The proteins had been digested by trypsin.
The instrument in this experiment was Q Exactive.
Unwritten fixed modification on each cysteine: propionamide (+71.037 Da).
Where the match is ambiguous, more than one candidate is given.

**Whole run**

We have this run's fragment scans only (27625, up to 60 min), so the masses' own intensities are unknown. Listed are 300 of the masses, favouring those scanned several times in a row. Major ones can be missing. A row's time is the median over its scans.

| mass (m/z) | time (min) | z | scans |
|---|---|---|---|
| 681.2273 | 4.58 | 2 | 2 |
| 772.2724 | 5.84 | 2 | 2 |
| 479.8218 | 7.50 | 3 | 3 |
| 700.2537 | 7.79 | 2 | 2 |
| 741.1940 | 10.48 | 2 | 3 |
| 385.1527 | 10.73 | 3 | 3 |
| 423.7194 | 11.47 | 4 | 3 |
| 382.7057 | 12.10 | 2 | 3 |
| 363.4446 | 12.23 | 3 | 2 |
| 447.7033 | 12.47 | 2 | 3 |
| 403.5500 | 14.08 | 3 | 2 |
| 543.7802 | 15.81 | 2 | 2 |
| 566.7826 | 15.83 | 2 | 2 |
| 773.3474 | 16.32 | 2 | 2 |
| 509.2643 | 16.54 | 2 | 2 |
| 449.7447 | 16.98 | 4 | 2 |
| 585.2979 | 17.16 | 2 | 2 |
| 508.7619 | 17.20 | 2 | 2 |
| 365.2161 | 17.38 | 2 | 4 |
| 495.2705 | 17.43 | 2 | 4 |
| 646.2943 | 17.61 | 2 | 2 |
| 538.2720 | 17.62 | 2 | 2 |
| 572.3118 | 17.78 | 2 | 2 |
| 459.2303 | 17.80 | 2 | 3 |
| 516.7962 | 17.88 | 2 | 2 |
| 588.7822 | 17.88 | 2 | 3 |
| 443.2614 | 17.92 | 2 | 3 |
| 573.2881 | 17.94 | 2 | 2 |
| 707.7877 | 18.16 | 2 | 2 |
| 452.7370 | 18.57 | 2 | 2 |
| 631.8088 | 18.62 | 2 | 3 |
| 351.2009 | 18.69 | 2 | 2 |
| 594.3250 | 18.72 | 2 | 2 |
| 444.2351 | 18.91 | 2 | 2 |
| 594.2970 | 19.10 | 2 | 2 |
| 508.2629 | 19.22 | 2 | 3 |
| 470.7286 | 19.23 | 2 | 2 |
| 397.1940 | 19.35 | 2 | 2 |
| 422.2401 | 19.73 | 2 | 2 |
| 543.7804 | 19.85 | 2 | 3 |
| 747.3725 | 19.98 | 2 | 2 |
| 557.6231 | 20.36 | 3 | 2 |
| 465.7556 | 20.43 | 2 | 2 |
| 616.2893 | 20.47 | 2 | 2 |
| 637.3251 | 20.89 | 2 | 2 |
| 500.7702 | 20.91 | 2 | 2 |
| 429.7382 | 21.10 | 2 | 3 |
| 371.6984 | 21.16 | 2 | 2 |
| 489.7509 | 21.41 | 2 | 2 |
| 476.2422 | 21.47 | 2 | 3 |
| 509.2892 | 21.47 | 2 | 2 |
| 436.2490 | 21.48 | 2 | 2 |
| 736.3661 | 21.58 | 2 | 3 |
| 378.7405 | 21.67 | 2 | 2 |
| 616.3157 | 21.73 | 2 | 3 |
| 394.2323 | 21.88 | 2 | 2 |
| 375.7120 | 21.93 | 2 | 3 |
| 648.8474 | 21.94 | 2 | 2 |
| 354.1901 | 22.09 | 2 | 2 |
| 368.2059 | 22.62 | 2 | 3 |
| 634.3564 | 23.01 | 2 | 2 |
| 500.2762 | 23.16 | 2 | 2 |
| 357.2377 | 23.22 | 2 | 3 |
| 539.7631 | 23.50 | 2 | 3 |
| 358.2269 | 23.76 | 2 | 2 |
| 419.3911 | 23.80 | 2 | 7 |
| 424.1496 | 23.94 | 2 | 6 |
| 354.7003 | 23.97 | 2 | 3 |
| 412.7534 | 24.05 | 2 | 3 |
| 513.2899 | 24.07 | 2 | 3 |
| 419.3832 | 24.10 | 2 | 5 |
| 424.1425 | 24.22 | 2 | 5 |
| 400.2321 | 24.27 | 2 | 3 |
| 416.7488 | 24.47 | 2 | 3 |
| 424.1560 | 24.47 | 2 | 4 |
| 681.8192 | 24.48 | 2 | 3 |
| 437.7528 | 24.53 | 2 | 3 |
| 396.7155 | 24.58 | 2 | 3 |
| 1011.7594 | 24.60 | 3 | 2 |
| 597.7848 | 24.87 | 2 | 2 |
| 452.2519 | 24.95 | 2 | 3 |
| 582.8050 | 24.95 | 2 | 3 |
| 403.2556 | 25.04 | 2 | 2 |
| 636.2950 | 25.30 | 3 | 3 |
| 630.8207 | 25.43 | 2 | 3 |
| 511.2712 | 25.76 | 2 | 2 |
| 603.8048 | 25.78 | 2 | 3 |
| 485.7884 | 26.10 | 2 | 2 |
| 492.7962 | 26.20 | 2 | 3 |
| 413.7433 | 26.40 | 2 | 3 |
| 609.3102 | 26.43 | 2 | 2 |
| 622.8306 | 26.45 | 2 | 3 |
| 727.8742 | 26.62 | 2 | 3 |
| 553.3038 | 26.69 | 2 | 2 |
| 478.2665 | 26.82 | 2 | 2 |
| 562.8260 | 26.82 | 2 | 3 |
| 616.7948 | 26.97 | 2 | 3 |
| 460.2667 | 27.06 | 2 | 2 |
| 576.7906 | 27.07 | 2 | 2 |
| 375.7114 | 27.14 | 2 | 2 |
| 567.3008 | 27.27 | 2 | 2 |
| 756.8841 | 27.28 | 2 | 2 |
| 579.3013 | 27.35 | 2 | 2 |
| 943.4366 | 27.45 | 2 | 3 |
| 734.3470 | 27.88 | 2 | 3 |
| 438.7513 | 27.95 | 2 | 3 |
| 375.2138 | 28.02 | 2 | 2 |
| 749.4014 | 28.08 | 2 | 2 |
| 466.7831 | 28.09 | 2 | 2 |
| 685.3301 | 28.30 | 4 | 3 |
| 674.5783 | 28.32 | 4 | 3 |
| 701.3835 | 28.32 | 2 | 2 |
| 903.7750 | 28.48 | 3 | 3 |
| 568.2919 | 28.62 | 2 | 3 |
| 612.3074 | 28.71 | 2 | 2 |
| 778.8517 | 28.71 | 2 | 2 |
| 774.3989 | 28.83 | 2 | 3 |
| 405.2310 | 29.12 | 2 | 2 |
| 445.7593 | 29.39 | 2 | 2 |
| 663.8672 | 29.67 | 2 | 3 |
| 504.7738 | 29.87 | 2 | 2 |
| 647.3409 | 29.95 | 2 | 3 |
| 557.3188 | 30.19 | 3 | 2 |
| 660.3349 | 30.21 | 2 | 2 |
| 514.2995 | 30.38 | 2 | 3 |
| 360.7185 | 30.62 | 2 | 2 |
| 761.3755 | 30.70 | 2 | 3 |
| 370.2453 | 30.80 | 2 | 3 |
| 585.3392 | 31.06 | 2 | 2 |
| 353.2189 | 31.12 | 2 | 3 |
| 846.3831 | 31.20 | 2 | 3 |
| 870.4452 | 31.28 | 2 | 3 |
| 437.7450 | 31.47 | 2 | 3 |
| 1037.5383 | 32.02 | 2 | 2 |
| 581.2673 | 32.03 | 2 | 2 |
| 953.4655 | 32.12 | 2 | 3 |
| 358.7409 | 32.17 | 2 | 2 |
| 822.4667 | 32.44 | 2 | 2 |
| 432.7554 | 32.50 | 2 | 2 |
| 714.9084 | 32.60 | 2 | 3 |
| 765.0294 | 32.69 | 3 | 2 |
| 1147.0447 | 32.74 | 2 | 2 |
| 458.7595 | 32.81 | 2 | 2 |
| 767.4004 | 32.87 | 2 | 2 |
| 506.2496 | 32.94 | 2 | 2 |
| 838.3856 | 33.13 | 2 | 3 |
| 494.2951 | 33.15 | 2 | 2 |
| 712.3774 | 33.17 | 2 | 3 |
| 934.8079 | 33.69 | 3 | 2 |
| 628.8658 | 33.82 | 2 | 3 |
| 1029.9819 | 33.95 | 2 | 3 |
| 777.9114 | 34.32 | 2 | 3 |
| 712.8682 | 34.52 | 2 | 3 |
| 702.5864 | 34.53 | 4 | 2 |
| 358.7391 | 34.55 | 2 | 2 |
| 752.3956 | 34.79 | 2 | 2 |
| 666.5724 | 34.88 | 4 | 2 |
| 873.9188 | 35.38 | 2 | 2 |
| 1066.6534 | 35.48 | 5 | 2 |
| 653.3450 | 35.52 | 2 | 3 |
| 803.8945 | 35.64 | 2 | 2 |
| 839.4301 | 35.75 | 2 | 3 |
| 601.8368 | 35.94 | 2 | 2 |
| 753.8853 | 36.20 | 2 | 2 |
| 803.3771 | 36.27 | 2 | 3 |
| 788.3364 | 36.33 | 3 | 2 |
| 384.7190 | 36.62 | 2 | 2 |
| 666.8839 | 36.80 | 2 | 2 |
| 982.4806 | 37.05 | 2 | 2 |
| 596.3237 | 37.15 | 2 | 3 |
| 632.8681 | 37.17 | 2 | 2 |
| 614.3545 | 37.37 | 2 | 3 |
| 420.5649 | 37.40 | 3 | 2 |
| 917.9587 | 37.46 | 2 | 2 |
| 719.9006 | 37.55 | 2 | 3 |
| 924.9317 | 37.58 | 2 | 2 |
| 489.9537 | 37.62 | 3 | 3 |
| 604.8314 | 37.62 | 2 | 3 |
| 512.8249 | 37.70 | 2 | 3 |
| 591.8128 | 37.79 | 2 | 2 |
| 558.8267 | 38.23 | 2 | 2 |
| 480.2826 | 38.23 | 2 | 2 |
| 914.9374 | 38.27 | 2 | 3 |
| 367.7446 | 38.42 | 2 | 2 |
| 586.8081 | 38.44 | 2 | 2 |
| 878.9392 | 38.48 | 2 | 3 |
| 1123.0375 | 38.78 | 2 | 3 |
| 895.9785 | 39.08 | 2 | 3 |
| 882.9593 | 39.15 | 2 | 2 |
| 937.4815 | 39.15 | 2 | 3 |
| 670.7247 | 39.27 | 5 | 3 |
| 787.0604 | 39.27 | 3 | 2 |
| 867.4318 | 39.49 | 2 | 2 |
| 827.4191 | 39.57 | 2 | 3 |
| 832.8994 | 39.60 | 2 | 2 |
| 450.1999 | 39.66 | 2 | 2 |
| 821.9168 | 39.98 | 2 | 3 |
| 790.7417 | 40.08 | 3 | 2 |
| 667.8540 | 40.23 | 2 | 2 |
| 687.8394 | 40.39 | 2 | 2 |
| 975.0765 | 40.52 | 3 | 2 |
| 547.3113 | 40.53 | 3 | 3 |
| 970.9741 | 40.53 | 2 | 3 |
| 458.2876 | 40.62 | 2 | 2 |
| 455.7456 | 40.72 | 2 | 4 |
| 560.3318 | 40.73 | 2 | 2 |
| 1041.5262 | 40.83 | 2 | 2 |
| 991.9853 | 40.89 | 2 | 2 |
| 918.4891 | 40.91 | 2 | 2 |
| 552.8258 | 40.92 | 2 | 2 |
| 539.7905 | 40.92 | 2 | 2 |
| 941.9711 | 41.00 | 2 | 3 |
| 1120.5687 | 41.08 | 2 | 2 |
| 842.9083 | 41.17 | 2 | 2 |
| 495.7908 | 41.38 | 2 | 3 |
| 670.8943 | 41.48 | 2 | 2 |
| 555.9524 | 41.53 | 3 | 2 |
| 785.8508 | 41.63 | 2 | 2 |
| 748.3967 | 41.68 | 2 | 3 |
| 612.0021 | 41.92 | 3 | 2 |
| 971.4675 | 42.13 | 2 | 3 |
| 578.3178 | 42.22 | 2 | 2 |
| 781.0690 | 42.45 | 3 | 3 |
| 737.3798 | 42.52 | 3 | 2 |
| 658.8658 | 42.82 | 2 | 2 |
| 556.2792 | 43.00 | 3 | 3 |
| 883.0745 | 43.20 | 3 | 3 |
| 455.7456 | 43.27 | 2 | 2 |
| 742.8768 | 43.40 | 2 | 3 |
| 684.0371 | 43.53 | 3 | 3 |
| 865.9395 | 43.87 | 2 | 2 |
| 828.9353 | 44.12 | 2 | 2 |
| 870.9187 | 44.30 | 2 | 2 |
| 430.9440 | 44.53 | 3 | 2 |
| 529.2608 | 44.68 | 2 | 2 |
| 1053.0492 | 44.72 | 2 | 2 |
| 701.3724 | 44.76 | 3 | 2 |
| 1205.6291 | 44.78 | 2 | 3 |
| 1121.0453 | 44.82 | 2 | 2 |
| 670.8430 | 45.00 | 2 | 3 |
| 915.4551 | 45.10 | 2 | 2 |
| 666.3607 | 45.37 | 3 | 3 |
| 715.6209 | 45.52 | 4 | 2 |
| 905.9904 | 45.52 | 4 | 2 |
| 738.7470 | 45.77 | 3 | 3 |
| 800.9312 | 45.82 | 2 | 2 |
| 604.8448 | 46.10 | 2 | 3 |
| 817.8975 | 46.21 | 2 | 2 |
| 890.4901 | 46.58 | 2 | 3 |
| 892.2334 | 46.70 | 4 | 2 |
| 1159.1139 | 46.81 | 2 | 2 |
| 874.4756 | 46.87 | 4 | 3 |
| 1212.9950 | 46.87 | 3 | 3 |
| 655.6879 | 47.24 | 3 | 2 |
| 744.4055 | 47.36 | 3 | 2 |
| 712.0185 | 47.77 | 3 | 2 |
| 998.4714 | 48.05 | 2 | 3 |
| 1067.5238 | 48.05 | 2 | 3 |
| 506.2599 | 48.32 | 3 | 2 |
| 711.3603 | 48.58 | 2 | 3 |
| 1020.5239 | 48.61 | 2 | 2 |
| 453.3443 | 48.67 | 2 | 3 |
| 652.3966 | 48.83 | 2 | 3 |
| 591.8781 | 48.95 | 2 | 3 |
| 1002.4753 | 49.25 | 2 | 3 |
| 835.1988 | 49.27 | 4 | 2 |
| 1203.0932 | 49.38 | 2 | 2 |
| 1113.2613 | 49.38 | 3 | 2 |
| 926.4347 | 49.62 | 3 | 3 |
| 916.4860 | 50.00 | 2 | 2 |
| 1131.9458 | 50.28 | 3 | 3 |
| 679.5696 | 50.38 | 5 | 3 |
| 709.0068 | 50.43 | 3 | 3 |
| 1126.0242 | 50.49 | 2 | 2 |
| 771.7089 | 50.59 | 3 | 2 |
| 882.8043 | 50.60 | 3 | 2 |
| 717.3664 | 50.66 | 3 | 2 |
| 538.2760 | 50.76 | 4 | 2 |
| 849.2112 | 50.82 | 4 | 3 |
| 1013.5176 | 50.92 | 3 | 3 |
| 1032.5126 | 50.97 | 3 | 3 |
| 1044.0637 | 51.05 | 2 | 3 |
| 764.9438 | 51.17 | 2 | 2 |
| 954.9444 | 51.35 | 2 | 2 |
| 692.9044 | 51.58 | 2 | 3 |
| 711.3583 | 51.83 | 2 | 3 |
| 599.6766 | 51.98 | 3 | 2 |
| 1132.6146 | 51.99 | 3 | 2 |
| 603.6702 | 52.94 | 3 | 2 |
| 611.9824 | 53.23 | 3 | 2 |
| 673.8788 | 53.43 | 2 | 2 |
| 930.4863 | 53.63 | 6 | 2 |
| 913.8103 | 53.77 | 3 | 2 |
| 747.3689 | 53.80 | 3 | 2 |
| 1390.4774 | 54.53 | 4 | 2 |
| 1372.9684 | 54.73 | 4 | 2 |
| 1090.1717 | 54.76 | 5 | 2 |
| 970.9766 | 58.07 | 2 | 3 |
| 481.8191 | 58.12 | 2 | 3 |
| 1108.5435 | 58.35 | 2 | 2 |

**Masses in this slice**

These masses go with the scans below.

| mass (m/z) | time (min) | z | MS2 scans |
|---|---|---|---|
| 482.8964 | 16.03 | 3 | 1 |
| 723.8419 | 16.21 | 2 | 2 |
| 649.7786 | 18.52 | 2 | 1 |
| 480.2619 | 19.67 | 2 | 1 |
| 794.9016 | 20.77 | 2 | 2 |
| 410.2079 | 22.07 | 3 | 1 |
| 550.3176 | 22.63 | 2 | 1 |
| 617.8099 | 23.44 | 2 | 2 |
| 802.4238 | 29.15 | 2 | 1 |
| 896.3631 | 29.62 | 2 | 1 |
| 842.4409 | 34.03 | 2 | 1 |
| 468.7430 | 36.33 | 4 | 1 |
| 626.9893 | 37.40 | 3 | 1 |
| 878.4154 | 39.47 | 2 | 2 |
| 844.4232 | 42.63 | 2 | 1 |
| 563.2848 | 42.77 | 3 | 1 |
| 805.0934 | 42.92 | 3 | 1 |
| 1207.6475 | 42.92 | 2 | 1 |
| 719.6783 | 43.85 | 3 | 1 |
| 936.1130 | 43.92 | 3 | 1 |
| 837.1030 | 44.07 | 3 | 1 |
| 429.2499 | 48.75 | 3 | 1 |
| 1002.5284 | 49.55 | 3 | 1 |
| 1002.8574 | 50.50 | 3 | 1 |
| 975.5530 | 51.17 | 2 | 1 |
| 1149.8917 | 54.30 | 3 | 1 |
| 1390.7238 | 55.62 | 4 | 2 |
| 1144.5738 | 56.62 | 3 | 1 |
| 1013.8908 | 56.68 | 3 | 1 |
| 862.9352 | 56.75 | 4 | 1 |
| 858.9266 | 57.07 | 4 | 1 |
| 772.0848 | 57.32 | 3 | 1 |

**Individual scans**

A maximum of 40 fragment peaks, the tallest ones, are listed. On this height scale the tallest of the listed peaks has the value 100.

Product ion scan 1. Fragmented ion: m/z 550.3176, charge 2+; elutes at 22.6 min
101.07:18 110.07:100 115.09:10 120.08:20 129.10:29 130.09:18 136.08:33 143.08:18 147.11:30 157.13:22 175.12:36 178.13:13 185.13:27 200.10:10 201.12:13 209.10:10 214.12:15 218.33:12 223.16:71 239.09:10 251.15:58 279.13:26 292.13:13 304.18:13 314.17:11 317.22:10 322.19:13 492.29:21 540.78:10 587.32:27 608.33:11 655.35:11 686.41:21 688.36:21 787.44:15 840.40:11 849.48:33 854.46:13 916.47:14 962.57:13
Best candidate: HLAGIYQAVK, 0.99
Ion assignments: 101.07 is Imm-Q | 110.07 is Imm-H | 129.10 is y_1-H2O | 130.09 is y_1-NH3 | 136.08 is Imm-Y | 147.11 is y_1 | 157.13 is internal-LA-CO | 185.13 is internal-LA | 200.10 is internal-QA | 223.16 is a_2 | 251.15 is b_2 | 292.13 is internal-YQ | 304.18 is b_3-H2O | 317.22 is y_3 | 322.19 is b_3 | 492.29 is b_5 | 655.35 is b_6 | 849.48 is y_8 | 854.46 is b_8 | 962.57 is y_9

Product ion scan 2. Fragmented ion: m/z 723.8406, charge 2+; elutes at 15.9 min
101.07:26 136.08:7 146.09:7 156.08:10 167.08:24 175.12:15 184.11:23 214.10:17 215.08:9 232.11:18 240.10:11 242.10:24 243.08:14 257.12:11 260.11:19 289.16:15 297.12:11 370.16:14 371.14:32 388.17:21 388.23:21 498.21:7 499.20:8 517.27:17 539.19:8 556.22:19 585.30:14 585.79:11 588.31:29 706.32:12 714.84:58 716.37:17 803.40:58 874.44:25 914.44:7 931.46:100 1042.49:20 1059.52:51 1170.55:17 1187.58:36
Best candidate: QMQQGASQAEVNR, 0.99
Ion assignments: 101.07 is a_1 | 175.12 is y_1 | 232.11 is a_2 | 242.10 is b_2-H2O | 243.08 is b_2-NH3 | 257.12 is internal-QQ | 260.11 is b_2 | 289.16 is y_2 | 370.16 is b_3-H2O | 371.14 is b_3-NH3 | 388.17 is b_3 | 388.23 is y_3 | 498.21 is b_4-H2O | 499.20 is b_4-NH3 | 517.27 is y_4 | 556.22 is b_5-NH3 | 588.31 is y_5 | 714.84 is parent-H2O 2+ | 716.37 is y_6 | 803.40 is y_7 | 874.44 is y_8 | 914.44 is y_9-NH3 | 931.46 is y_9 | 1042.49 is y_10-NH3 | 1059.52 is y_10 | 1170.55 is y_11-NH3 | 1187.58 is y_11

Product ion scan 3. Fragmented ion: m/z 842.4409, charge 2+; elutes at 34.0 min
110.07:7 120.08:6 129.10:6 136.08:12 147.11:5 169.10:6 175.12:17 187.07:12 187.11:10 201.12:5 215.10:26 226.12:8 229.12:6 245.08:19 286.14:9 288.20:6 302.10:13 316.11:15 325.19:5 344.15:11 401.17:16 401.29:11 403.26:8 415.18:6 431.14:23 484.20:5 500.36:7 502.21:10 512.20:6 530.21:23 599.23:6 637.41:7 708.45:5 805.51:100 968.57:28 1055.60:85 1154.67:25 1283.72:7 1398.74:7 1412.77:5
Best candidate: VDADEVSYPAHVILR, 0.99
Ion assignments: 110.07 is Imm-H | 136.08 is Imm-Y | 169.10 is internal-PA | 175.12 is y_1 | 187.07 is internal-DA | 187.11 is a_2 | 201.12 is internal-EV-CO | 215.10 is b_2 | 229.12 is internal-EV | 245.08 is internal-DE | 286.14 is b_3 | 288.20 is y_2 | 302.10 is internal-DAD | 316.11 is internal-ADE | 344.15 is internal-DEV | 401.17 is b_4 | 401.29 is y_3 | 403.26 is y_7 2+ | 415.18 is internal-ADEV | 431.14 is internal-DADE | 500.36 is y_4 | 502.21 is a_5 | 512.20 is b_5-H2O | 530.21 is b_5 | 637.41 is y_5 | 708.45 is y_6 | 805.51 is y_7 | 968.57 is y_8 | 1055.60 is y_9 | 1154.67 is y_10 | 1283.72 is y_11 | 1398.74 is y_12

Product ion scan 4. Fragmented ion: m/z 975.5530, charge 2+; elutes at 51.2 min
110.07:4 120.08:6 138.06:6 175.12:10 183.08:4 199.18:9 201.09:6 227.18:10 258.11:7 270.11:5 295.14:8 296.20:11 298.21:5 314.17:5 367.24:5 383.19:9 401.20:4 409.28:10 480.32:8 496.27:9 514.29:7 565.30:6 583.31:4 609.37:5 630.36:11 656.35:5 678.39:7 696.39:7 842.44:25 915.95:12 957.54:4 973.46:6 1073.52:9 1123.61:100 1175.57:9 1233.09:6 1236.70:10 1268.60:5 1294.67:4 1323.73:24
Best candidate: IIAESISLPAIPDEVLNR, 0.99
Ion assignments: 175.12 is y_1 | 183.08 is internal-AE-H2O | 199.18 is a_2 | 201.09 is internal-AE | 227.18 is b_2 | 298.21 is b_3 | 314.17 is internal-IAE | 401.20 is internal-IAES | 496.27 is b_5-H2O | 514.29 is b_5 | 609.37 is b_6-H2O | 630.36 is y_5 | 696.39 is b_7-H2O | 842.44 is y_7 | 1123.61 is y_10 | 1236.70 is y_11 | 1323.73 is y_12

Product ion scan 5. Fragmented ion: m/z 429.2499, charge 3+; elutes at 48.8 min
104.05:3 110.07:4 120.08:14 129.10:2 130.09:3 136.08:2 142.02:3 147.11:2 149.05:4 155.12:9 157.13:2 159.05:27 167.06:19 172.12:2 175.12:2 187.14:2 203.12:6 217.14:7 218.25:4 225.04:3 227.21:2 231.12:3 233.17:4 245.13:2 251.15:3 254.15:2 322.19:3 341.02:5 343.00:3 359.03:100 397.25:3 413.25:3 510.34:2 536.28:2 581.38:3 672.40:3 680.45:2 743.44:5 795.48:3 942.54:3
Best candidate: VMLFDVALHLK, 0.99
Ion assignments: 104.05 is Imm-M | 110.07 is Imm-H | 120.08 is Imm-F | 129.10 is y_1-H2O | 130.09 is y_1-NH3 | 147.11 is y_1 | 203.12 is a_2 | 231.12 is b_2 | 397.25 is y_3 | 510.34 is y_4 | 581.38 is y_5 | 680.45 is y_6 | 795.48 is y_7 | 942.54 is y_8

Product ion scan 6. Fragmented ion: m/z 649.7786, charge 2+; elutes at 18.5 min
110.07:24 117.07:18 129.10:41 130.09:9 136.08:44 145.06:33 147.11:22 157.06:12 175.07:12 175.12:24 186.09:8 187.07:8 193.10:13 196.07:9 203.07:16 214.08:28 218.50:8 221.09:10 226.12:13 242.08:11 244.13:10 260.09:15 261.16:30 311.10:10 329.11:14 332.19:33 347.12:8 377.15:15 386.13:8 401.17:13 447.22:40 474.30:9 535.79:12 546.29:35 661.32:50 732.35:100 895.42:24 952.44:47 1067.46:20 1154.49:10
Best candidate: GSSDGYADVDANK, 0.99
Ion assignments: 117.07 is a_2 | 129.10 is y_1-H2O | 130.09 is y_1-NH3 | 136.08 is Imm-Y | 145.06 is b_2 | 147.11 is y_1 | 157.06 is internal-SS-H2O | 175.07 is internal-SS | 186.09 is internal-AN | 187.07 is internal-AD | 193.10 is internal-GY-CO | 203.07 is internal-SD | 214.08 is b_3-H2O | 221.09 is internal-GY | 242.08 is internal-SDG-H2O | 244.13 is y_2-NH3 | 260.09 is internal-SDG | 261.16 is y_2 | 329.11 is b_4-H2O | 332.19 is y_3 | 347.12 is b_4 | 386.13 is b_5-H2O | 401.17 is internal-ADVD | 447.22 is y_4 | 546.29 is y_5 | 661.32 is y_6 | 732.35 is y_7 | 895.42 is y_8 | 952.44 is y_9 | 1067.46 is y_10 | 1154.49 is y_11

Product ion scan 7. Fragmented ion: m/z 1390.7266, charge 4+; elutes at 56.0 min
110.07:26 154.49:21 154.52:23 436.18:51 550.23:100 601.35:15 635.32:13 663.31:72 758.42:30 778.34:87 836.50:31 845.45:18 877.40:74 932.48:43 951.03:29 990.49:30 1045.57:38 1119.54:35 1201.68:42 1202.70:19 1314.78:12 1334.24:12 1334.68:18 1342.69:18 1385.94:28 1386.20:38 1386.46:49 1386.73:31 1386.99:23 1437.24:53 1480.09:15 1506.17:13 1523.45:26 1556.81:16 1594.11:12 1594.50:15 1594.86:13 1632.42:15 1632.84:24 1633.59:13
Best candidate: no peptide assigned

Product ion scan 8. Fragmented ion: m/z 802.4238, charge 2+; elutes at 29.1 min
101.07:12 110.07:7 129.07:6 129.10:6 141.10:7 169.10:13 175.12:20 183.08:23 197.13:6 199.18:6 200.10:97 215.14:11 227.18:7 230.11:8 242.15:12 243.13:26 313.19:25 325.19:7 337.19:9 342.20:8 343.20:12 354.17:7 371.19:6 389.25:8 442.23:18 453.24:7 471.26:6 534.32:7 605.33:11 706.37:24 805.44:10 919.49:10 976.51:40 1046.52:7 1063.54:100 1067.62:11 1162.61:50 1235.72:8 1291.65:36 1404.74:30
Best candidate: AQLEVSGNVTSETLR, 0.99
Ion assignments: 101.07 is Imm-Q | 175.12 is y_1 | 183.08 is b_2-NH3 | 197.13 is internal-TL-H2O | 200.10 is b_2 | 215.14 is internal-TL | 242.15 is internal-QL | 243.13 is internal-LE | 313.19 is b_3 | 342.20 is internal-LEV | 371.19 is internal-QLE | 389.25 is y_3 | 442.23 is b_4 | 605.33 is y_5 | 706.37 is y_6 | 805.44 is y_7 | 919.49 is y_8 | 976.51 is y_9 | 1046.52 is y_10-NH3 | 1063.54 is y_10 | 1162.61 is y_11 | 1291.65 is y_12 | 1404.74 is y_13

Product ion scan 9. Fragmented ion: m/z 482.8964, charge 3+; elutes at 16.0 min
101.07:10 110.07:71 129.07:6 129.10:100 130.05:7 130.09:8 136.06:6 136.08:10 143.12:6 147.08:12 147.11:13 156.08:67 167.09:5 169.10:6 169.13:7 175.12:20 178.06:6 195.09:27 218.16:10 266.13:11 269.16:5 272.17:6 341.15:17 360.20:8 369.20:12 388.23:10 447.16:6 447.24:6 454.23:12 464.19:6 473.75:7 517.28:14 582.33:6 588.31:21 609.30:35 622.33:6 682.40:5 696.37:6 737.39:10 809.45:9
Same neutral mass as scan 2, at another charge and at about the same time. The peaks in common include scan 2's y_1, y_3, y_4 and y_5.
Best candidate: QMQQGASQAEVNR, 0.90
Ion assignments: 101.07 is a_1 | 175.12 is y_1 | 388.23 is y_3 | 517.28 is y_4 | 588.31 is y_5

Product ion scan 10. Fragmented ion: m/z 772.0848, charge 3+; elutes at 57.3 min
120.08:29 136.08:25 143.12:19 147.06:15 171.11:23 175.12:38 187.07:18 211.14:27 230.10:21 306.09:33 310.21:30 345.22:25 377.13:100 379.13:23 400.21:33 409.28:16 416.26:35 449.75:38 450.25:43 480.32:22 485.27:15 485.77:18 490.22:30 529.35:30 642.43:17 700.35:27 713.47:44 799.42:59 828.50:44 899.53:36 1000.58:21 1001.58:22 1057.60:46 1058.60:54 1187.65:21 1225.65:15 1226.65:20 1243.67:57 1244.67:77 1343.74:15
Best candidate: CMAIPLVVAVGDGTAEALIAGLR at M+3, 0.90
Ion assignments: 143.12 is internal-VA-CO | 147.06 is a_1 | 171.11 is internal-VA | 175.12 is y_1 | 211.14 is internal-IP | 306.09 is b_2 | 310.21 is internal-PLV | 345.22 is y_3 | 377.13 is b_3 | 409.28 is internal-PLVV | 416.26 is y_4 | 480.32 is internal-PLVVA | 490.22 is b_4 | 529.35 is y_5 | 642.43 is y_6 | 700.35 is b_6 | 713.47 is y_7 | 799.42 is b_7 | 1225.65 is y_13-H2O | 1226.65 is y_13-H2O M+1 | 1243.67 is y_13 | 1244.67 is y_13 M+1

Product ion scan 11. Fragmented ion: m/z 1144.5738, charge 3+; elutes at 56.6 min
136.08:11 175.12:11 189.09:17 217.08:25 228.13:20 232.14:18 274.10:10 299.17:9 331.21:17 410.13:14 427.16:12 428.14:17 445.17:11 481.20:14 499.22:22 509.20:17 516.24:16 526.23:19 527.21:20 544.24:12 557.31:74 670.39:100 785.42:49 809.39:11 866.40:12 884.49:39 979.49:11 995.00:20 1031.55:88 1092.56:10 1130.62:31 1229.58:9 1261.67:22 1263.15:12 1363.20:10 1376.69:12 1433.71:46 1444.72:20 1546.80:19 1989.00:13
Best candidate: SEGNGVYTVGITEHAQELLGDMVFVDLPEVGR, 0.90
Ion assignments: 136.08 is Imm-Y | 175.12 is y_1 | 189.09 is a_2 | 217.08 is b_2 | 232.14 is y_2 | 274.10 is b_3 | 331.21 is y_3 | 427.16 is b_5-H2O | 428.14 is b_5-NH3 | 445.17 is b_5 | 516.24 is a_6 | 526.23 is b_6-H2O | 527.21 is b_6-NH3 | 544.24 is b_6 | 557.31 is y_5 | 670.39 is y_6 | 785.42 is y_7 | 884.49 is y_8 | 1031.55 is y_9 | 1130.62 is y_10 | 1261.67 is y_11 | 1263.15 is y_23 2+ | 1363.20 is y_25 2+ | 1376.69 is y_12 | 1433.71 is y_13 | 1444.72 is y_26 2+ | 1546.80 is y_14

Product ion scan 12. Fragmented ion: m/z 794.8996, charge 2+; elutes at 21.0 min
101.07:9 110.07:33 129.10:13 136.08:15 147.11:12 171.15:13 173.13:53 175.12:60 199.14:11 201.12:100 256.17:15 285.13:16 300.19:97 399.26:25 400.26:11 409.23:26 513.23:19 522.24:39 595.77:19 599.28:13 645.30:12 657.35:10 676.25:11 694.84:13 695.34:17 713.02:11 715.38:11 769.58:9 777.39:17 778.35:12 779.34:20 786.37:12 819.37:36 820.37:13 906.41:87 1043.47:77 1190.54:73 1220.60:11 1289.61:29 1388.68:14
Best candidate: TVVVFHSGYGHTER, 0.99
Ion assignments: 110.07 is Imm-H | 136.08 is Imm-Y | 171.15 is internal-VV-CO | 173.13 is a_2 | 175.12 is y_1 | 199.14 is internal-VV | 201.12 is b_2 | 285.13 is internal-FH | 300.19 is b_3 | 399.26 is b_4 | 513.23 is y_9-H2O 2+ | 522.24 is y_9 2+ | 595.77 is y_10 2+ | 694.84 is y_12 2+ | 695.34 is y_12 2+ M+1 | 819.37 is y_7 | 906.41 is y_8 | 1043.47 is y_9 | 1190.54 is y_10 | 1289.61 is y_11 | 1388.68 is y_12

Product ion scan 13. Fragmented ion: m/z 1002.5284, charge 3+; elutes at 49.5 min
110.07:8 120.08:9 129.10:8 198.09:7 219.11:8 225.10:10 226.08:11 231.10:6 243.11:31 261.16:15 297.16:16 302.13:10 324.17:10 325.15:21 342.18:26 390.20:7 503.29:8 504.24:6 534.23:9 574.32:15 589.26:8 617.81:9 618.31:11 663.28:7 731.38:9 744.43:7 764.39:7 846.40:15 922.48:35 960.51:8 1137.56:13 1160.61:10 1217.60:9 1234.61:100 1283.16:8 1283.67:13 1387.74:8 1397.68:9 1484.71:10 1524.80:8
Best candidate: QNVVTDNGNVILDVHNLSITDAVALENK, 0.90
Ion assignments: 110.07 is Imm-H | 129.10 is y_1-H2O | 225.10 is b_2-H2O | 226.08 is b_2-NH3 | 243.11 is b_2 | 261.16 is y_2 | 324.17 is b_3-H2O | 325.15 is b_3-NH3 | 342.18 is b_3 | 390.20 is y_3 | 503.29 is y_4 | 574.32 is y_5 | 744.43 is y_7 | 960.51 is y_9 | 1137.56 is b_11-NH3 | 1160.61 is y_11 | 1283.16 is y_24 2+ | 1283.67 is y_24 2+ M+1 | 1387.74 is y_13 | 1524.80 is y_14
Likely co-fragmented peptide: FATEASYPPFEFIDAGNK/2 at m/z 1002.48, with 219.11 is b_2 | 764.39 is y_7 | 1234.61 is y_11 | 1397.68 is y_12 | 1484.71 is y_13

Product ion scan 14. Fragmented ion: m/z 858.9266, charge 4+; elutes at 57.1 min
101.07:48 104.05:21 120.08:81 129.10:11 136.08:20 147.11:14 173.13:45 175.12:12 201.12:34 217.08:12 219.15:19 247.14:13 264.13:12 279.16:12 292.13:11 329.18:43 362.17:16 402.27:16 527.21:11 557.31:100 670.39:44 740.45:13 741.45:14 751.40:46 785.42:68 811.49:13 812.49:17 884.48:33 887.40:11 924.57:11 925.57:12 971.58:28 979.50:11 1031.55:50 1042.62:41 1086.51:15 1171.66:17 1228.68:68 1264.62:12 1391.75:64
Against scan 11, this peptide measures about 0.98 Da heavier. Shared peaks include that scan's b_2, y_1, y_5, y_6, y_7, y_8 and y_9.
Best candidate: SEGN(deam)GVYTVGITEHAQELLGDMVFVDLPEVGR, 0.90
Ion assignments: 101.07 is Imm-Q | 104.05 is Imm-M | 120.08 is Imm-F | 136.08 is Imm-Y | 173.13 is internal-TV-CO | 175.12 is y_1 | 201.12 is internal-TV | 217.08 is b_2 | 219.15 is internal-VF-CO | 247.14 is internal-VF | 279.16 is y_5 2+ | 362.17 is internal-FVD | 527.21 is b_6-H2O | 557.31 is y_5 | 670.39 is y_6 | 785.42 is y_7 | 884.48 is y_8 | 887.40 is b_17 2+ | 1031.55 is y_9 | 1086.51 is b_21 2+

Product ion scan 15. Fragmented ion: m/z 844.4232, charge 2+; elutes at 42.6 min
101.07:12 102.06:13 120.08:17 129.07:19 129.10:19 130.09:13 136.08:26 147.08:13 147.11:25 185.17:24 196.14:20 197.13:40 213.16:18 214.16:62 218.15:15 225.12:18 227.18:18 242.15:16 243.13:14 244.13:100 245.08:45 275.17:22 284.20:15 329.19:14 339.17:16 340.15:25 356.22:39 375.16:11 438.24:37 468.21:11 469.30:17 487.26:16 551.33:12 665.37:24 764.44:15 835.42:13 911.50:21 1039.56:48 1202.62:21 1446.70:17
Best candidate: QIDEYGAFVNIYGAK, 0.99
Ion assignments: 101.07 is a_1 | 102.06 is Imm-E | 120.08 is Imm-F | 129.07 is internal-GA | 129.10 is y_1-H2O | 130.09 is y_1-NH3 | 136.08 is Imm-Y | 147.11 is y_1 | 214.16 is a_2 | 218.15 is y_2 | 225.12 is b_2-NH3 | 242.15 is b_2 | 245.08 is internal-DE | 275.17 is y_3 | 339.17 is b_3-H2O | 340.15 is b_3-NH3 | 438.24 is y_4 | 468.21 is b_4-H2O | 551.33 is y_5 | 665.37 is y_6 | 764.44 is y_7 | 835.42 is parent-H2O 2+ | 911.50 is y_8 | 1039.56 is y_10 | 1202.62 is y_11 | 1446.70 is y_13

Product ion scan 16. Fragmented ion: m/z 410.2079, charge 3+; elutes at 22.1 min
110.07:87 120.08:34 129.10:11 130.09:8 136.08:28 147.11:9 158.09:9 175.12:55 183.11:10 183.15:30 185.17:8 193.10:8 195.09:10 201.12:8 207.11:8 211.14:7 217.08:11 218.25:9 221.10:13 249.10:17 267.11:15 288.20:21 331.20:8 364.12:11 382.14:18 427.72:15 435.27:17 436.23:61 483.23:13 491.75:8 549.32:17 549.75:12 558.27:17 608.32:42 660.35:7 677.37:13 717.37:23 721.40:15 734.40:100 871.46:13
Best candidate: LDEHGQNFIR, 0.99
Ion assignments: 110.07 is Imm-H | 120.08 is Imm-F | 158.09 is y_1-NH3 | 175.12 is y_1 | 195.09 is internal-HG | 201.12 is a_2 | 249.10 is internal-EH-H2O | 267.11 is internal-EH | 288.20 is y_2 | 364.12 is internal-DEH-H2O | 382.14 is internal-DEH | 427.72 is y_7-NH3 2+ | 435.27 is y_3 | 436.23 is y_7 2+ | 491.75 is y_8-H2O 2+ | 549.75 is y_9-NH3 2+ | 558.27 is y_9 2+ | 660.35 is y_5-NH3 | 677.37 is y_5 | 717.37 is y_6-NH3 | 734.40 is y_6 | 871.46 is y_7

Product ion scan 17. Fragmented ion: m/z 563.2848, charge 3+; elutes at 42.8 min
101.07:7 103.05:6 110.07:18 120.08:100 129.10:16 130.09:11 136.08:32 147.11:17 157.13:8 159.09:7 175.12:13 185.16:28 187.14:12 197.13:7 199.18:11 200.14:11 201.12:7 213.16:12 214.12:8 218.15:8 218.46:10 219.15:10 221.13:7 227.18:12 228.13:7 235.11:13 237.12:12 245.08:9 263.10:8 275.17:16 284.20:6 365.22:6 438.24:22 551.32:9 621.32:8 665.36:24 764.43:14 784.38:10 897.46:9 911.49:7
The same neutral mass as scan 15, in a different charge state and at about the same time. Recurring here: that scan's y_1, y_2, y_3, y_4, y_5, y_6, y_7 and y_8.
Best candidate: QIDEYGAFVNIYGAK, 0.99
Ion assignments: 101.07 is a_1 | 120.08 is Imm-F | 129.10 is y_1-H2O | 130.09 is y_1-NH3 | 136.08 is Imm-Y | 147.11 is y_1 | 200.14 is y_2-H2O | 201.12 is y_2-NH3 | 214.12 is internal-VN | 218.15 is y_2 | 228.13 is internal-NI | 245.08 is internal-DE | 275.17 is y_3 | 438.24 is y_4 | 551.32 is y_5 | 665.36 is y_6 | 764.43 is y_7 | 911.49 is y_8

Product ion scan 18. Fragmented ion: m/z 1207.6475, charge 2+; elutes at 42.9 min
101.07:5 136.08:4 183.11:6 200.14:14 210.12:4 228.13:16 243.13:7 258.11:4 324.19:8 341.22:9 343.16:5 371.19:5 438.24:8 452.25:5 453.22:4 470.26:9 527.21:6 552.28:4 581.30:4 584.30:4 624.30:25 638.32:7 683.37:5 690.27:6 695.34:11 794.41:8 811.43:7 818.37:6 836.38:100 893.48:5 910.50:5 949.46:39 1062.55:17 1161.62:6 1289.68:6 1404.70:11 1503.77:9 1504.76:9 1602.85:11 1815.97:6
Best candidate: QVLEQGGVVVDQVILPDGEQYK at M+1, 0.90
Ion assignments: 101.07 is a_1 | 136.08 is Imm-Y | 200.14 is a_2 | 210.12 is b_2-H2O | 228.13 is b_2 | 243.13 is internal-LE | 258.11 is internal-EQ | 324.19 is b_3-NH3 | 341.22 is b_3 | 343.16 is internal-VDQ | 371.19 is internal-LEQ | 438.24 is y_3 | 452.25 is b_4-H2O | 470.26 is b_4 | 527.21 is internal-PDGEQ | 581.30 is b_5-NH3 | 624.30 is y_5 | 638.32 is b_6-NH3 | 690.27 is internal-PDGEQY | 695.34 is b_7-NH3 | 794.41 is b_8-NH3 | 811.43 is b_8 | 818.37 is y_7-H2O | 836.38 is y_7 | 893.48 is b_9-NH3 | 910.50 is b_9 | 949.46 is y_8 | 1062.55 is y_9 | 1161.62 is y_10 | 1289.68 is y_11 | 1404.70 is y_12 | 1503.77 is y_13 | 1504.76 is y_13 M+1 | 1602.85 is y_14

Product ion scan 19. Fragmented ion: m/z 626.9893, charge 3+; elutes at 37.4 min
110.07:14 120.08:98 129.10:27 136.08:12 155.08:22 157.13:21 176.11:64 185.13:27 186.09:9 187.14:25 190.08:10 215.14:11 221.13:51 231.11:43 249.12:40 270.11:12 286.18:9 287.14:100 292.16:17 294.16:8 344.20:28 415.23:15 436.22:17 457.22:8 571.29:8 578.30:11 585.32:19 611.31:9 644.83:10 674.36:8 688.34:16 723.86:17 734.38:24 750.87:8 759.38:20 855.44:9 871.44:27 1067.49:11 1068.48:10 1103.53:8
Best candidate: FTIAASFGNVHGVYKPGN, 0.99
Ion assignments: 110.07 is Imm-H | 120.08 is Imm-F | 136.08 is Imm-Y | 155.08 is internal-PG | 157.13 is internal-IA-CO | 185.13 is internal-IA | 187.14 is internal-TI-CO | 190.08 is y_2 | 215.14 is internal-TI | 221.13 is a_2 | 231.11 is b_2-H2O | 249.12 is b_2 | 270.11 is y_3-NH3 | 286.18 is internal-TIA | 287.14 is y_3 | 292.16 is internal-YK | 294.16 is internal-VHG | 344.20 is b_3-H2O | 415.23 is y_4 | 436.22 is y_8 2+ | 457.22 is internal-HGVY | 571.29 is y_11 2+ | 578.30 is y_5 | 644.83 is y_12 2+ | 688.34 is y_13 2+ | 723.86 is y_14 2+ | 734.38 is y_7 | 750.87 is y_15-NH3 2+ | 759.38 is y_15 2+ | 871.44 is y_8

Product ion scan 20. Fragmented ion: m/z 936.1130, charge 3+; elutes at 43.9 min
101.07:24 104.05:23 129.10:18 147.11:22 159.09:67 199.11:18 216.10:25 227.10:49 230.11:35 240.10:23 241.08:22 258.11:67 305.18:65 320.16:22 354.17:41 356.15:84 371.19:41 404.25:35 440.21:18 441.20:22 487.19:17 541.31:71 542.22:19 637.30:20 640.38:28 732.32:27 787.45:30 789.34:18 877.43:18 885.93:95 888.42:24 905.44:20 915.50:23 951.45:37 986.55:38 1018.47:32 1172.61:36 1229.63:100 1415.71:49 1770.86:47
Best candidate: QELSQYGVMPEEWGGEAQFVHVSAK, 0.99
Ion assignments: 101.07 is a_1 | 104.05 is Imm-M | 129.10 is y_1-H2O | 147.11 is y_1 | 159.09 is Imm-W | 199.11 is internal-PE-CO | 216.10 is internal-SQ | 227.10 is internal-PE | 230.11 is a_2 | 240.10 is b_2-H2O | 241.08 is b_2-NH3 | 258.11 is b_2 | 305.18 is y_3 | 320.16 is internal-YGV | 354.17 is b_3-NH3 | 356.15 is internal-PEE | 371.19 is b_3 | 404.25 is y_4 | 440.21 is b_4-H2O | 441.20 is b_4-NH3 | 487.19 is internal-MPEE | 541.31 is y_5 | 542.22 is internal-PEEW | 640.38 is y_6 | 732.32 is b_6-NH3 | 787.45 is y_7 | 789.34 is b_7-NH3 | 885.93 is y_16 2+ | 888.42 is b_8-NH3 | 905.44 is b_8 | 915.50 is y_8 | 951.45 is y_17 2+ | 986.55 is y_9 | 1018.47 is b_9-H2O | 1172.61 is y_11 | 1229.63 is y_12 | 1415.71 is y_13 | 1770.86 is y_16

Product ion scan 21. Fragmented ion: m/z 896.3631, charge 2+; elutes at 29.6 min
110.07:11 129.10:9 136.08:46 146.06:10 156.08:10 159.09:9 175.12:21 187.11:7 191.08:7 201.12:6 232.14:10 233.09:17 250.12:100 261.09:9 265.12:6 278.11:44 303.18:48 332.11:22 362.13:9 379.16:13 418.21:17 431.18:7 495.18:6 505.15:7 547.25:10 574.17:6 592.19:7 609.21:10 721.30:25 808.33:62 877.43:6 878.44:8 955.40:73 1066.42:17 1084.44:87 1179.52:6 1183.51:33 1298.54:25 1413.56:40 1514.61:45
Best candidate: NYTDDVEFSCEDAGR, 0.99
Ion assignments: 136.08 is Imm-Y | 175.12 is y_1 | 232.14 is y_2 | 250.12 is a_2 | 261.09 is b_2-NH3 | 265.12 is internal-YT | 278.11 is b_2 | 303.18 is y_3 | 332.11 is internal-TDD | 362.13 is b_3-NH3 | 379.16 is b_3 | 418.21 is y_4 | 431.18 is internal-TDDV | 495.18 is internal-YTDD | 547.25 is y_5 | 592.19 is b_5-NH3 | 609.21 is b_5 | 721.30 is y_6 | 808.33 is y_7 | 955.40 is y_8 | 1066.42 is y_9-H2O | 1084.44 is y_9 | 1183.51 is y_10 | 1298.54 is y_11 | 1413.56 is y_12 | 1514.61 is y_13

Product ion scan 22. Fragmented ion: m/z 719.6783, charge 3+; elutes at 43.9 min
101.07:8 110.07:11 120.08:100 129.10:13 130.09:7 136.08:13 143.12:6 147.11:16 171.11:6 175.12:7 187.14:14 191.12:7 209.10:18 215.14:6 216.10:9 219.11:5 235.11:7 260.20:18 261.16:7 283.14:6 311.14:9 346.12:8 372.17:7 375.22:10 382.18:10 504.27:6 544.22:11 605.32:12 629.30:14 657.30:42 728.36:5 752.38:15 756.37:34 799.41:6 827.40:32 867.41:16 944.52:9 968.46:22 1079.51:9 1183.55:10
Best candidate: AHYDGIVAFSQTDFTEDLK, 0.99
Ion assignments: 101.07 is Imm-Q | 110.07 is Imm-H | 120.08 is Imm-F | 129.10 is y_1-H2O | 130.09 is y_1-NH3 | 136.08 is Imm-Y | 143.12 is internal-GI-CO | 147.11 is y_1 | 171.11 is internal-GI | 191.12 is internal-AF-CO | 209.10 is b_2 | 216.10 is internal-SQ | 219.11 is internal-AF | 235.11 is internal-FS | 260.20 is y_2 | 346.12 is internal-TED | 372.17 is b_3 | 375.22 is y_3 | 504.27 is y_4 | 544.22 is b_5 | 605.32 is y_5 | 629.30 is a_6 | 657.30 is b_6 | 752.38 is y_6 | 756.37 is b_7 | 799.41 is a_8 | 827.40 is b_8 | 867.41 is y_7 | 968.46 is y_8 | 1183.55 is y_10

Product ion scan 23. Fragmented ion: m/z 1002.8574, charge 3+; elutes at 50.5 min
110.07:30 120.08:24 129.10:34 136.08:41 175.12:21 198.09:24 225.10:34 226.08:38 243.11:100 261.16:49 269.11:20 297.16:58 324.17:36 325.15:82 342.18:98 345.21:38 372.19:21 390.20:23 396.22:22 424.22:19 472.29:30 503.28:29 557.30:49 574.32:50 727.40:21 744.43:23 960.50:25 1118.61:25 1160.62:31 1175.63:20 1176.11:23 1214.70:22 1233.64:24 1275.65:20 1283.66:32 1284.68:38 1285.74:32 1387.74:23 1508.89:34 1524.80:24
Compared with scan 13, this peptide measures about 0.99 Da heavier. The peaks in common include that scan's y_3, y_4, y_5, y_7, y_9, y_11, y_13 and y_14. Moved by the same mass, divided by the ion's charge: scan 13's y_24 2+ to 1283.66.
Best candidate: QNVVTDNGN(deam)VILDVHNLSITDAVALENK, 0.55 or QNVVTDN(deam)GNVILDVHNLSITDAVALENK, 0.35
Ion assignments, assuming the first: 110.07 is Imm-H | 129.10 is y_1-H2O | 225.10 is b_2-H2O | 226.08 is b_2-NH3 | 243.11 is b_2 | 261.16 is y_2 | 324.17 is b_3-H2O | 325.15 is b_3-NH3 | 342.18 is b_3 | 372.19 is y_3-H2O | 390.20 is y_3 | 424.22 is b_4-NH3 | 503.28 is y_4 | 557.30 is y_5-NH3 | 574.32 is y_5 | 727.40 is y_7-NH3 | 744.43 is y_7 | 960.50 is y_9 | 1118.61 is y_21 2+ | 1160.62 is y_11 | 1175.63 is y_22 2+ | 1283.66 is y_24 2+ | 1387.74 is y_13 | 1524.80 is y_14

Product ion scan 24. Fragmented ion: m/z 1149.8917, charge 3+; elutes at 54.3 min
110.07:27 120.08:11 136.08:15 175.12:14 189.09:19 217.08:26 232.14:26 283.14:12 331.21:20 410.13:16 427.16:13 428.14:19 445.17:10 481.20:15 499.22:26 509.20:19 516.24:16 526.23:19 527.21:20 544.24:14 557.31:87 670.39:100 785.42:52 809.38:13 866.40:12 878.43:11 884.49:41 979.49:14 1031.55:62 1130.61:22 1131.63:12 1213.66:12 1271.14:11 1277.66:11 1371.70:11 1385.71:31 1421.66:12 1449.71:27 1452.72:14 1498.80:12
Compared with scan 11, the neutral mass is about 15.95 Da heavier. The peaks in common include scan 11's y_1, y_2, y_3, y_5, y_6, y_7, y_8 and y_9. Shifted by that mass, divided by the ion's charge: that scan's y_23 2+ to 1271.14, y_26 2+ to 1452.72.
Best candidate: SEGNGVYTVGITEHAQELLGDM(ox)VFVDLPEVGR, 0.90
Ion assignments: 110.07 is Imm-H | 120.08 is Imm-F | 136.08 is Imm-Y | 175.12 is y_1 | 189.09 is a_2 | 217.08 is b_2 | 232.14 is y_2 | 331.21 is y_3 | 427.16 is b_5-H2O | 428.14 is b_5-NH3 | 445.17 is b_5 | 516.24 is a_6 | 526.23 is b_6-H2O | 527.21 is b_6-NH3 | 544.24 is b_6 | 557.31 is y_5 | 670.39 is y_6 | 785.42 is y_7 | 884.49 is y_8 | 1031.55 is y_9 | 1213.66 is y_11-CH4SO | 1271.14 is y_23 2+ | 1277.66 is y_11 | 1385.71 is y_13-CH4SO | 1449.71 is y_13 | 1452.72 is y_26 2+ | 1498.80 is y_14-CH4SO

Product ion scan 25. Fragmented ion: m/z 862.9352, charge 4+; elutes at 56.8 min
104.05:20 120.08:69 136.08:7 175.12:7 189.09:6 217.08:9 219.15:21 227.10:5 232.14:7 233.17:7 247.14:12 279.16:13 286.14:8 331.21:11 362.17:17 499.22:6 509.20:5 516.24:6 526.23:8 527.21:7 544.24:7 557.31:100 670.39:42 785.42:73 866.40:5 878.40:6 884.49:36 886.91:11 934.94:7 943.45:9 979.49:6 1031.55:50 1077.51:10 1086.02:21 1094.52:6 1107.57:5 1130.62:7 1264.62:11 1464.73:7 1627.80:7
Best candidate: SEGNGVYTVGITEHAQELLGDM(ox)VFVDLPEVGR at M+1, 0.90
Ion assignments: 104.05 is Imm-M | 120.08 is Imm-F | 136.08 is Imm-Y | 175.12 is y_1 | 189.09 is a_2 | 217.08 is b_2 | 219.15 is internal-VF-CO | 227.10 is internal-PE | 232.14 is y_2 | 247.14 is internal-VF | 279.16 is y_5 2+ | 286.14 is internal-LGD | 331.21 is y_3 | 362.17 is internal-FVD | 516.24 is a_6 | 526.23 is b_6-H2O | 527.21 is b_6-NH3 | 544.24 is b_6 | 557.31 is y_5 | 670.39 is y_6 | 785.42 is y_7 | 884.49 is y_8 | 886.91 is b_17 2+ | 934.94 is b_18-NH3 2+ | 943.45 is b_18 2+ | 1031.55 is y_9 | 1077.51 is b_11 | 1086.02 is b_21 2+ | 1130.62 is y_10

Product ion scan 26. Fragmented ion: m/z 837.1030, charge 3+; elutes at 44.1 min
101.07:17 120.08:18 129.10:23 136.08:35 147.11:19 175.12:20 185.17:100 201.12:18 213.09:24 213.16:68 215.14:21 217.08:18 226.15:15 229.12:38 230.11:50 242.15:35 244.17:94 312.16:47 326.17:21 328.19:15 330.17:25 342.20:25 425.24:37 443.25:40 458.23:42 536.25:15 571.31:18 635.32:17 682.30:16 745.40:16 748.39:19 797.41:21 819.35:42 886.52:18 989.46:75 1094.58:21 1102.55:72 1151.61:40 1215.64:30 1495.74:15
Best candidate: IVETLVEVMNTEGPSLHTESVPK, 0.90
Ion assignments: 129.10 is y_1-H2O | 147.11 is y_1 | 185.17 is a_2 | 213.16 is b_2 | 226.15 is y_2-H2O | 244.17 is y_2 | 312.16 is internal-VET-H2O | 328.19 is internal-VEV | 330.17 is internal-VET | 342.20 is b_3 | 425.24 is b_4-H2O | 443.25 is b_4 | 797.41 is y_7 | 1094.58 is y_10 | 1151.61 is y_11 | 1495.74 is y_14

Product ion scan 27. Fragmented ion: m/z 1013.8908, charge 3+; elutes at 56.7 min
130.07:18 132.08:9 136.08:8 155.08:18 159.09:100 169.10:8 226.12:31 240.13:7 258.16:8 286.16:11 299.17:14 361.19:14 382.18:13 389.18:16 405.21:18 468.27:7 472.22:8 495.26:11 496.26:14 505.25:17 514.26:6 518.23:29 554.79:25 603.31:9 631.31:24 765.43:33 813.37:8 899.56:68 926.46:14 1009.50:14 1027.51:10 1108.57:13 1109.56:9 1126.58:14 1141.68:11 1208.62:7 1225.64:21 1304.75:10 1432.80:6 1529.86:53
Best candidate: IGQVADDNITVVWVPGAYELPLTASVLAK, 0.90
Ion assignments: 136.08 is Imm-Y | 155.08 is internal-PG | 159.09 is Imm-W | 226.12 is internal-PGA | 258.16 is internal-VW-CO | 286.16 is internal-VW | 299.17 is b_3 | 389.18 is internal-PGAY | 518.23 is internal-PGAYE | 631.31 is internal-PGAYEL | 765.43 is y_15 2+ | 813.37 is b_8 | 899.56 is y_9 | 926.46 is b_9 | 1009.50 is b_10-H2O | 1027.51 is b_10 | 1108.57 is b_11-H2O | 1109.56 is b_11-NH3 | 1126.58 is b_11 | 1141.68 is y_11 | 1208.62 is b_12-NH3 | 1225.64 is b_12 | 1304.75 is y_12 | 1432.80 is y_14 | 1529.86 is y_15

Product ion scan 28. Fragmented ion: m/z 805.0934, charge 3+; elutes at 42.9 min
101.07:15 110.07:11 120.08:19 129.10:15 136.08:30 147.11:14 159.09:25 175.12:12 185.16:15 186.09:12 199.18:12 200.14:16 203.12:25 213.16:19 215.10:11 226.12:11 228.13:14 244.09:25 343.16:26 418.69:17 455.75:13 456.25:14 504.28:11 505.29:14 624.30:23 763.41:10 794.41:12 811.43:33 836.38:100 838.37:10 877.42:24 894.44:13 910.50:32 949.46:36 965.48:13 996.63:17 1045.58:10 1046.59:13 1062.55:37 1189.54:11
Best candidate: QVLEQGGVVVDQVILPDGEQYK, 0.90
Ion assignments: 101.07 is a_1 | 129.10 is y_1-H2O | 136.08 is Imm-Y | 147.11 is y_1 | 185.16 is internal-VL-CO | 186.09 is internal-QG | 200.14 is a_2 | 213.16 is internal-VL | 215.10 is internal-VD | 228.13 is b_2 | 244.09 is internal-DQ | 343.16 is internal-VDQ | 418.69 is y_7 2+ | 624.30 is y_5 | 794.41 is b_8-NH3 | 811.43 is b_8 | 836.38 is y_7 | 910.50 is b_9 | 949.46 is y_8 | 1062.55 is y_9

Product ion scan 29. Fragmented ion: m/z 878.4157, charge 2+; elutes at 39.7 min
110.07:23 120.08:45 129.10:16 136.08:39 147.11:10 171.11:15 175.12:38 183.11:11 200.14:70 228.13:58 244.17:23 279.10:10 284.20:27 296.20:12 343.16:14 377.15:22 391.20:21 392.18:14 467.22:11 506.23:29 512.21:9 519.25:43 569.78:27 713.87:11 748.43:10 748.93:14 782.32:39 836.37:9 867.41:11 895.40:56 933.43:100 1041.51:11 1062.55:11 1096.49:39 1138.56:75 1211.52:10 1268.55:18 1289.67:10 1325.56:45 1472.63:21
Best candidate: LGIFGGDYPTTDGTGER, 0.99
Ion assignments: 120.08 is Imm-F | 136.08 is Imm-Y | 171.11 is b_2 | 175.12 is y_1 | 279.10 is internal-DY | 284.20 is b_3 | 377.15 is internal-FGGD | 467.22 is y_9 2+ | 519.25 is y_5 | 836.37 is y_8 | 933.43 is y_9 | 1096.49 is y_10 | 1211.52 is y_11 | 1268.55 is y_12 | 1325.56 is y_13 | 1472.63 is y_14

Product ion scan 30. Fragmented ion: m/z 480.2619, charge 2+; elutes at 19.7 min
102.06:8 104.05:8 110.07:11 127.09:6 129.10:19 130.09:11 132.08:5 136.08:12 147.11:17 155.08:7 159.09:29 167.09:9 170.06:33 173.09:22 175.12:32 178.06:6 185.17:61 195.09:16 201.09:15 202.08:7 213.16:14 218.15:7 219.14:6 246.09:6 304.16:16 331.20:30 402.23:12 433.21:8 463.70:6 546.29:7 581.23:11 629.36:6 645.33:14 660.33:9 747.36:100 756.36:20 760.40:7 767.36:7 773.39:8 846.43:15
Best candidate: LVSNIEER, 0.99
Ion assignments: 102.06 is Imm-E | 175.12 is y_1 | 185.17 is a_2 | 202.08 is internal-SN | 213.16 is b_2 | 304.16 is y_2 | 433.21 is y_3 | 546.29 is y_4 | 660.33 is y_5 | 747.36 is y_6 | 846.43 is y_7

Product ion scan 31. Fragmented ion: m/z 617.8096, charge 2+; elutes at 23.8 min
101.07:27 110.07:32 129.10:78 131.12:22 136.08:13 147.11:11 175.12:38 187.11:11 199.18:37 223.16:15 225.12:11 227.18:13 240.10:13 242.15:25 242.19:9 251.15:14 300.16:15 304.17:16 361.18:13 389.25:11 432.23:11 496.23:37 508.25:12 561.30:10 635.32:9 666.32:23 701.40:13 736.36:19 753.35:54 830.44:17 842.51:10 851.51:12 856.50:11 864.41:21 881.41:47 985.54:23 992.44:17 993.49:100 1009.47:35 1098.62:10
Best candidate: LQEQTMDTLR, 0.99
Ion assignments: 101.07 is Imm-Q | 175.12 is y_1 | 225.12 is b_2-NH3 | 242.15 is b_2 | 389.25 is y_3 | 635.32 is y_5 | 736.36 is y_6
Likely co-fragmented peptide: LLQQSGTFGER/2 at m/z 618.32, with 227.18 is b_2 | 361.18 is y_3 | 508.25 is y_4 | 666.32 is y_6 | 753.35 is y_7 | 881.41 is y_8 | 1009.47 is y_9

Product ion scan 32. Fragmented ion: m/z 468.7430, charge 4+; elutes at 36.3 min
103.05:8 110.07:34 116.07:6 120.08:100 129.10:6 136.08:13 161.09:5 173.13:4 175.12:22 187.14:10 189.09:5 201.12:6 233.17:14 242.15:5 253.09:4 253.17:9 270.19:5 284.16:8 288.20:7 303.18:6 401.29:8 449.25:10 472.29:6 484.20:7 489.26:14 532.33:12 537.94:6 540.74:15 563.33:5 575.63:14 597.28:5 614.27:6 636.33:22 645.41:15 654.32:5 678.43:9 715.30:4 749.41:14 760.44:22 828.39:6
Best candidate: no peptide assigned

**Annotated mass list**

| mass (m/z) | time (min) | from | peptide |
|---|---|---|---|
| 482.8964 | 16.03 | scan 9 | QMQQGASQAEVNR |
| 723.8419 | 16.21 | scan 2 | QMQQGASQAEVNR |
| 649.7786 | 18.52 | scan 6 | GSSDGYADVDANK |
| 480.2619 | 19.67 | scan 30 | LVSNIEER |
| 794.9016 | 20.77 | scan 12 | TVVVFHSGYGHTER |
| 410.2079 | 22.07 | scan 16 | LDEHGQNFIR |
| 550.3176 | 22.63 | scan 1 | HLAGIYQAVK |
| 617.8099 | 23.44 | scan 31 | LQEQTMDTLR |
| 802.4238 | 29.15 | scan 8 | AQLEVSGNVTSETLR |
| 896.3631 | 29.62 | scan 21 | NYTDDVEFSCEDAGR |
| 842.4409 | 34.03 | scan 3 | VDADEVSYPAHVILR |
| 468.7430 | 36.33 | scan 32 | unknown |
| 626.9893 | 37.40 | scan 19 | FTIAASFGNVHGVYKPGN |
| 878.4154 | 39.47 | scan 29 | LGIFGGDYPTTDGTGER |
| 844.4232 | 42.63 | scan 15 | QIDEYGAFVNIYGAK |
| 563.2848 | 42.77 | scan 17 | QIDEYGAFVNIYGAK |
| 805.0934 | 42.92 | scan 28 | QVLEQGGVVVDQVILPDGEQYK |
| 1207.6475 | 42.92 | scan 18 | QVLEQGGVVVDQVILPDGEQYK at M+1 |
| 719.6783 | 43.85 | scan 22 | AHYDGIVAFSQTDFTEDLK |
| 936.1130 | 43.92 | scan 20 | QELSQYGVMPEEWGGEAQFVHVSAK |
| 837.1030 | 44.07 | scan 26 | IVETLVEVMNTEGPSLHTESVPK |
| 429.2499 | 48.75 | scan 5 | VMLFDVALHLK |
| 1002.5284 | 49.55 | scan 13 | QNVVTDNGNVILDVHNLSITDAVALENK |
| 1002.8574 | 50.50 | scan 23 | QNVVTDNGN(deam)VILDVHNLSITDAVALENK (site uncertain) |
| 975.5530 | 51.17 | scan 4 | IIAESISLPAIPDEVLNR |
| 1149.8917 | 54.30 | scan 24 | SEGNGVYTVGITEHAQELLGDM(ox)VFVDLPEVGR |
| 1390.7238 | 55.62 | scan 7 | unknown |
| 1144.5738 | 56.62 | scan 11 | SEGNGVYTVGITEHAQELLGDMVFVDLPEVGR |
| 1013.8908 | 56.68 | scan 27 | IGQVADDNITVVWVPGAYELPLTASVLAK |
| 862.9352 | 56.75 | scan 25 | SEGNGVYTVGITEHAQELLGDM(ox)VFVDLPEVGR at M+1 |
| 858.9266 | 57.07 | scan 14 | SEGN(deam)GVYTVGITEHAQELLGDMVFVDLPEVGR |
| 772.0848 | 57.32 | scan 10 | CMAIPLVVAVGDGTAEALIAGLR at M+3 |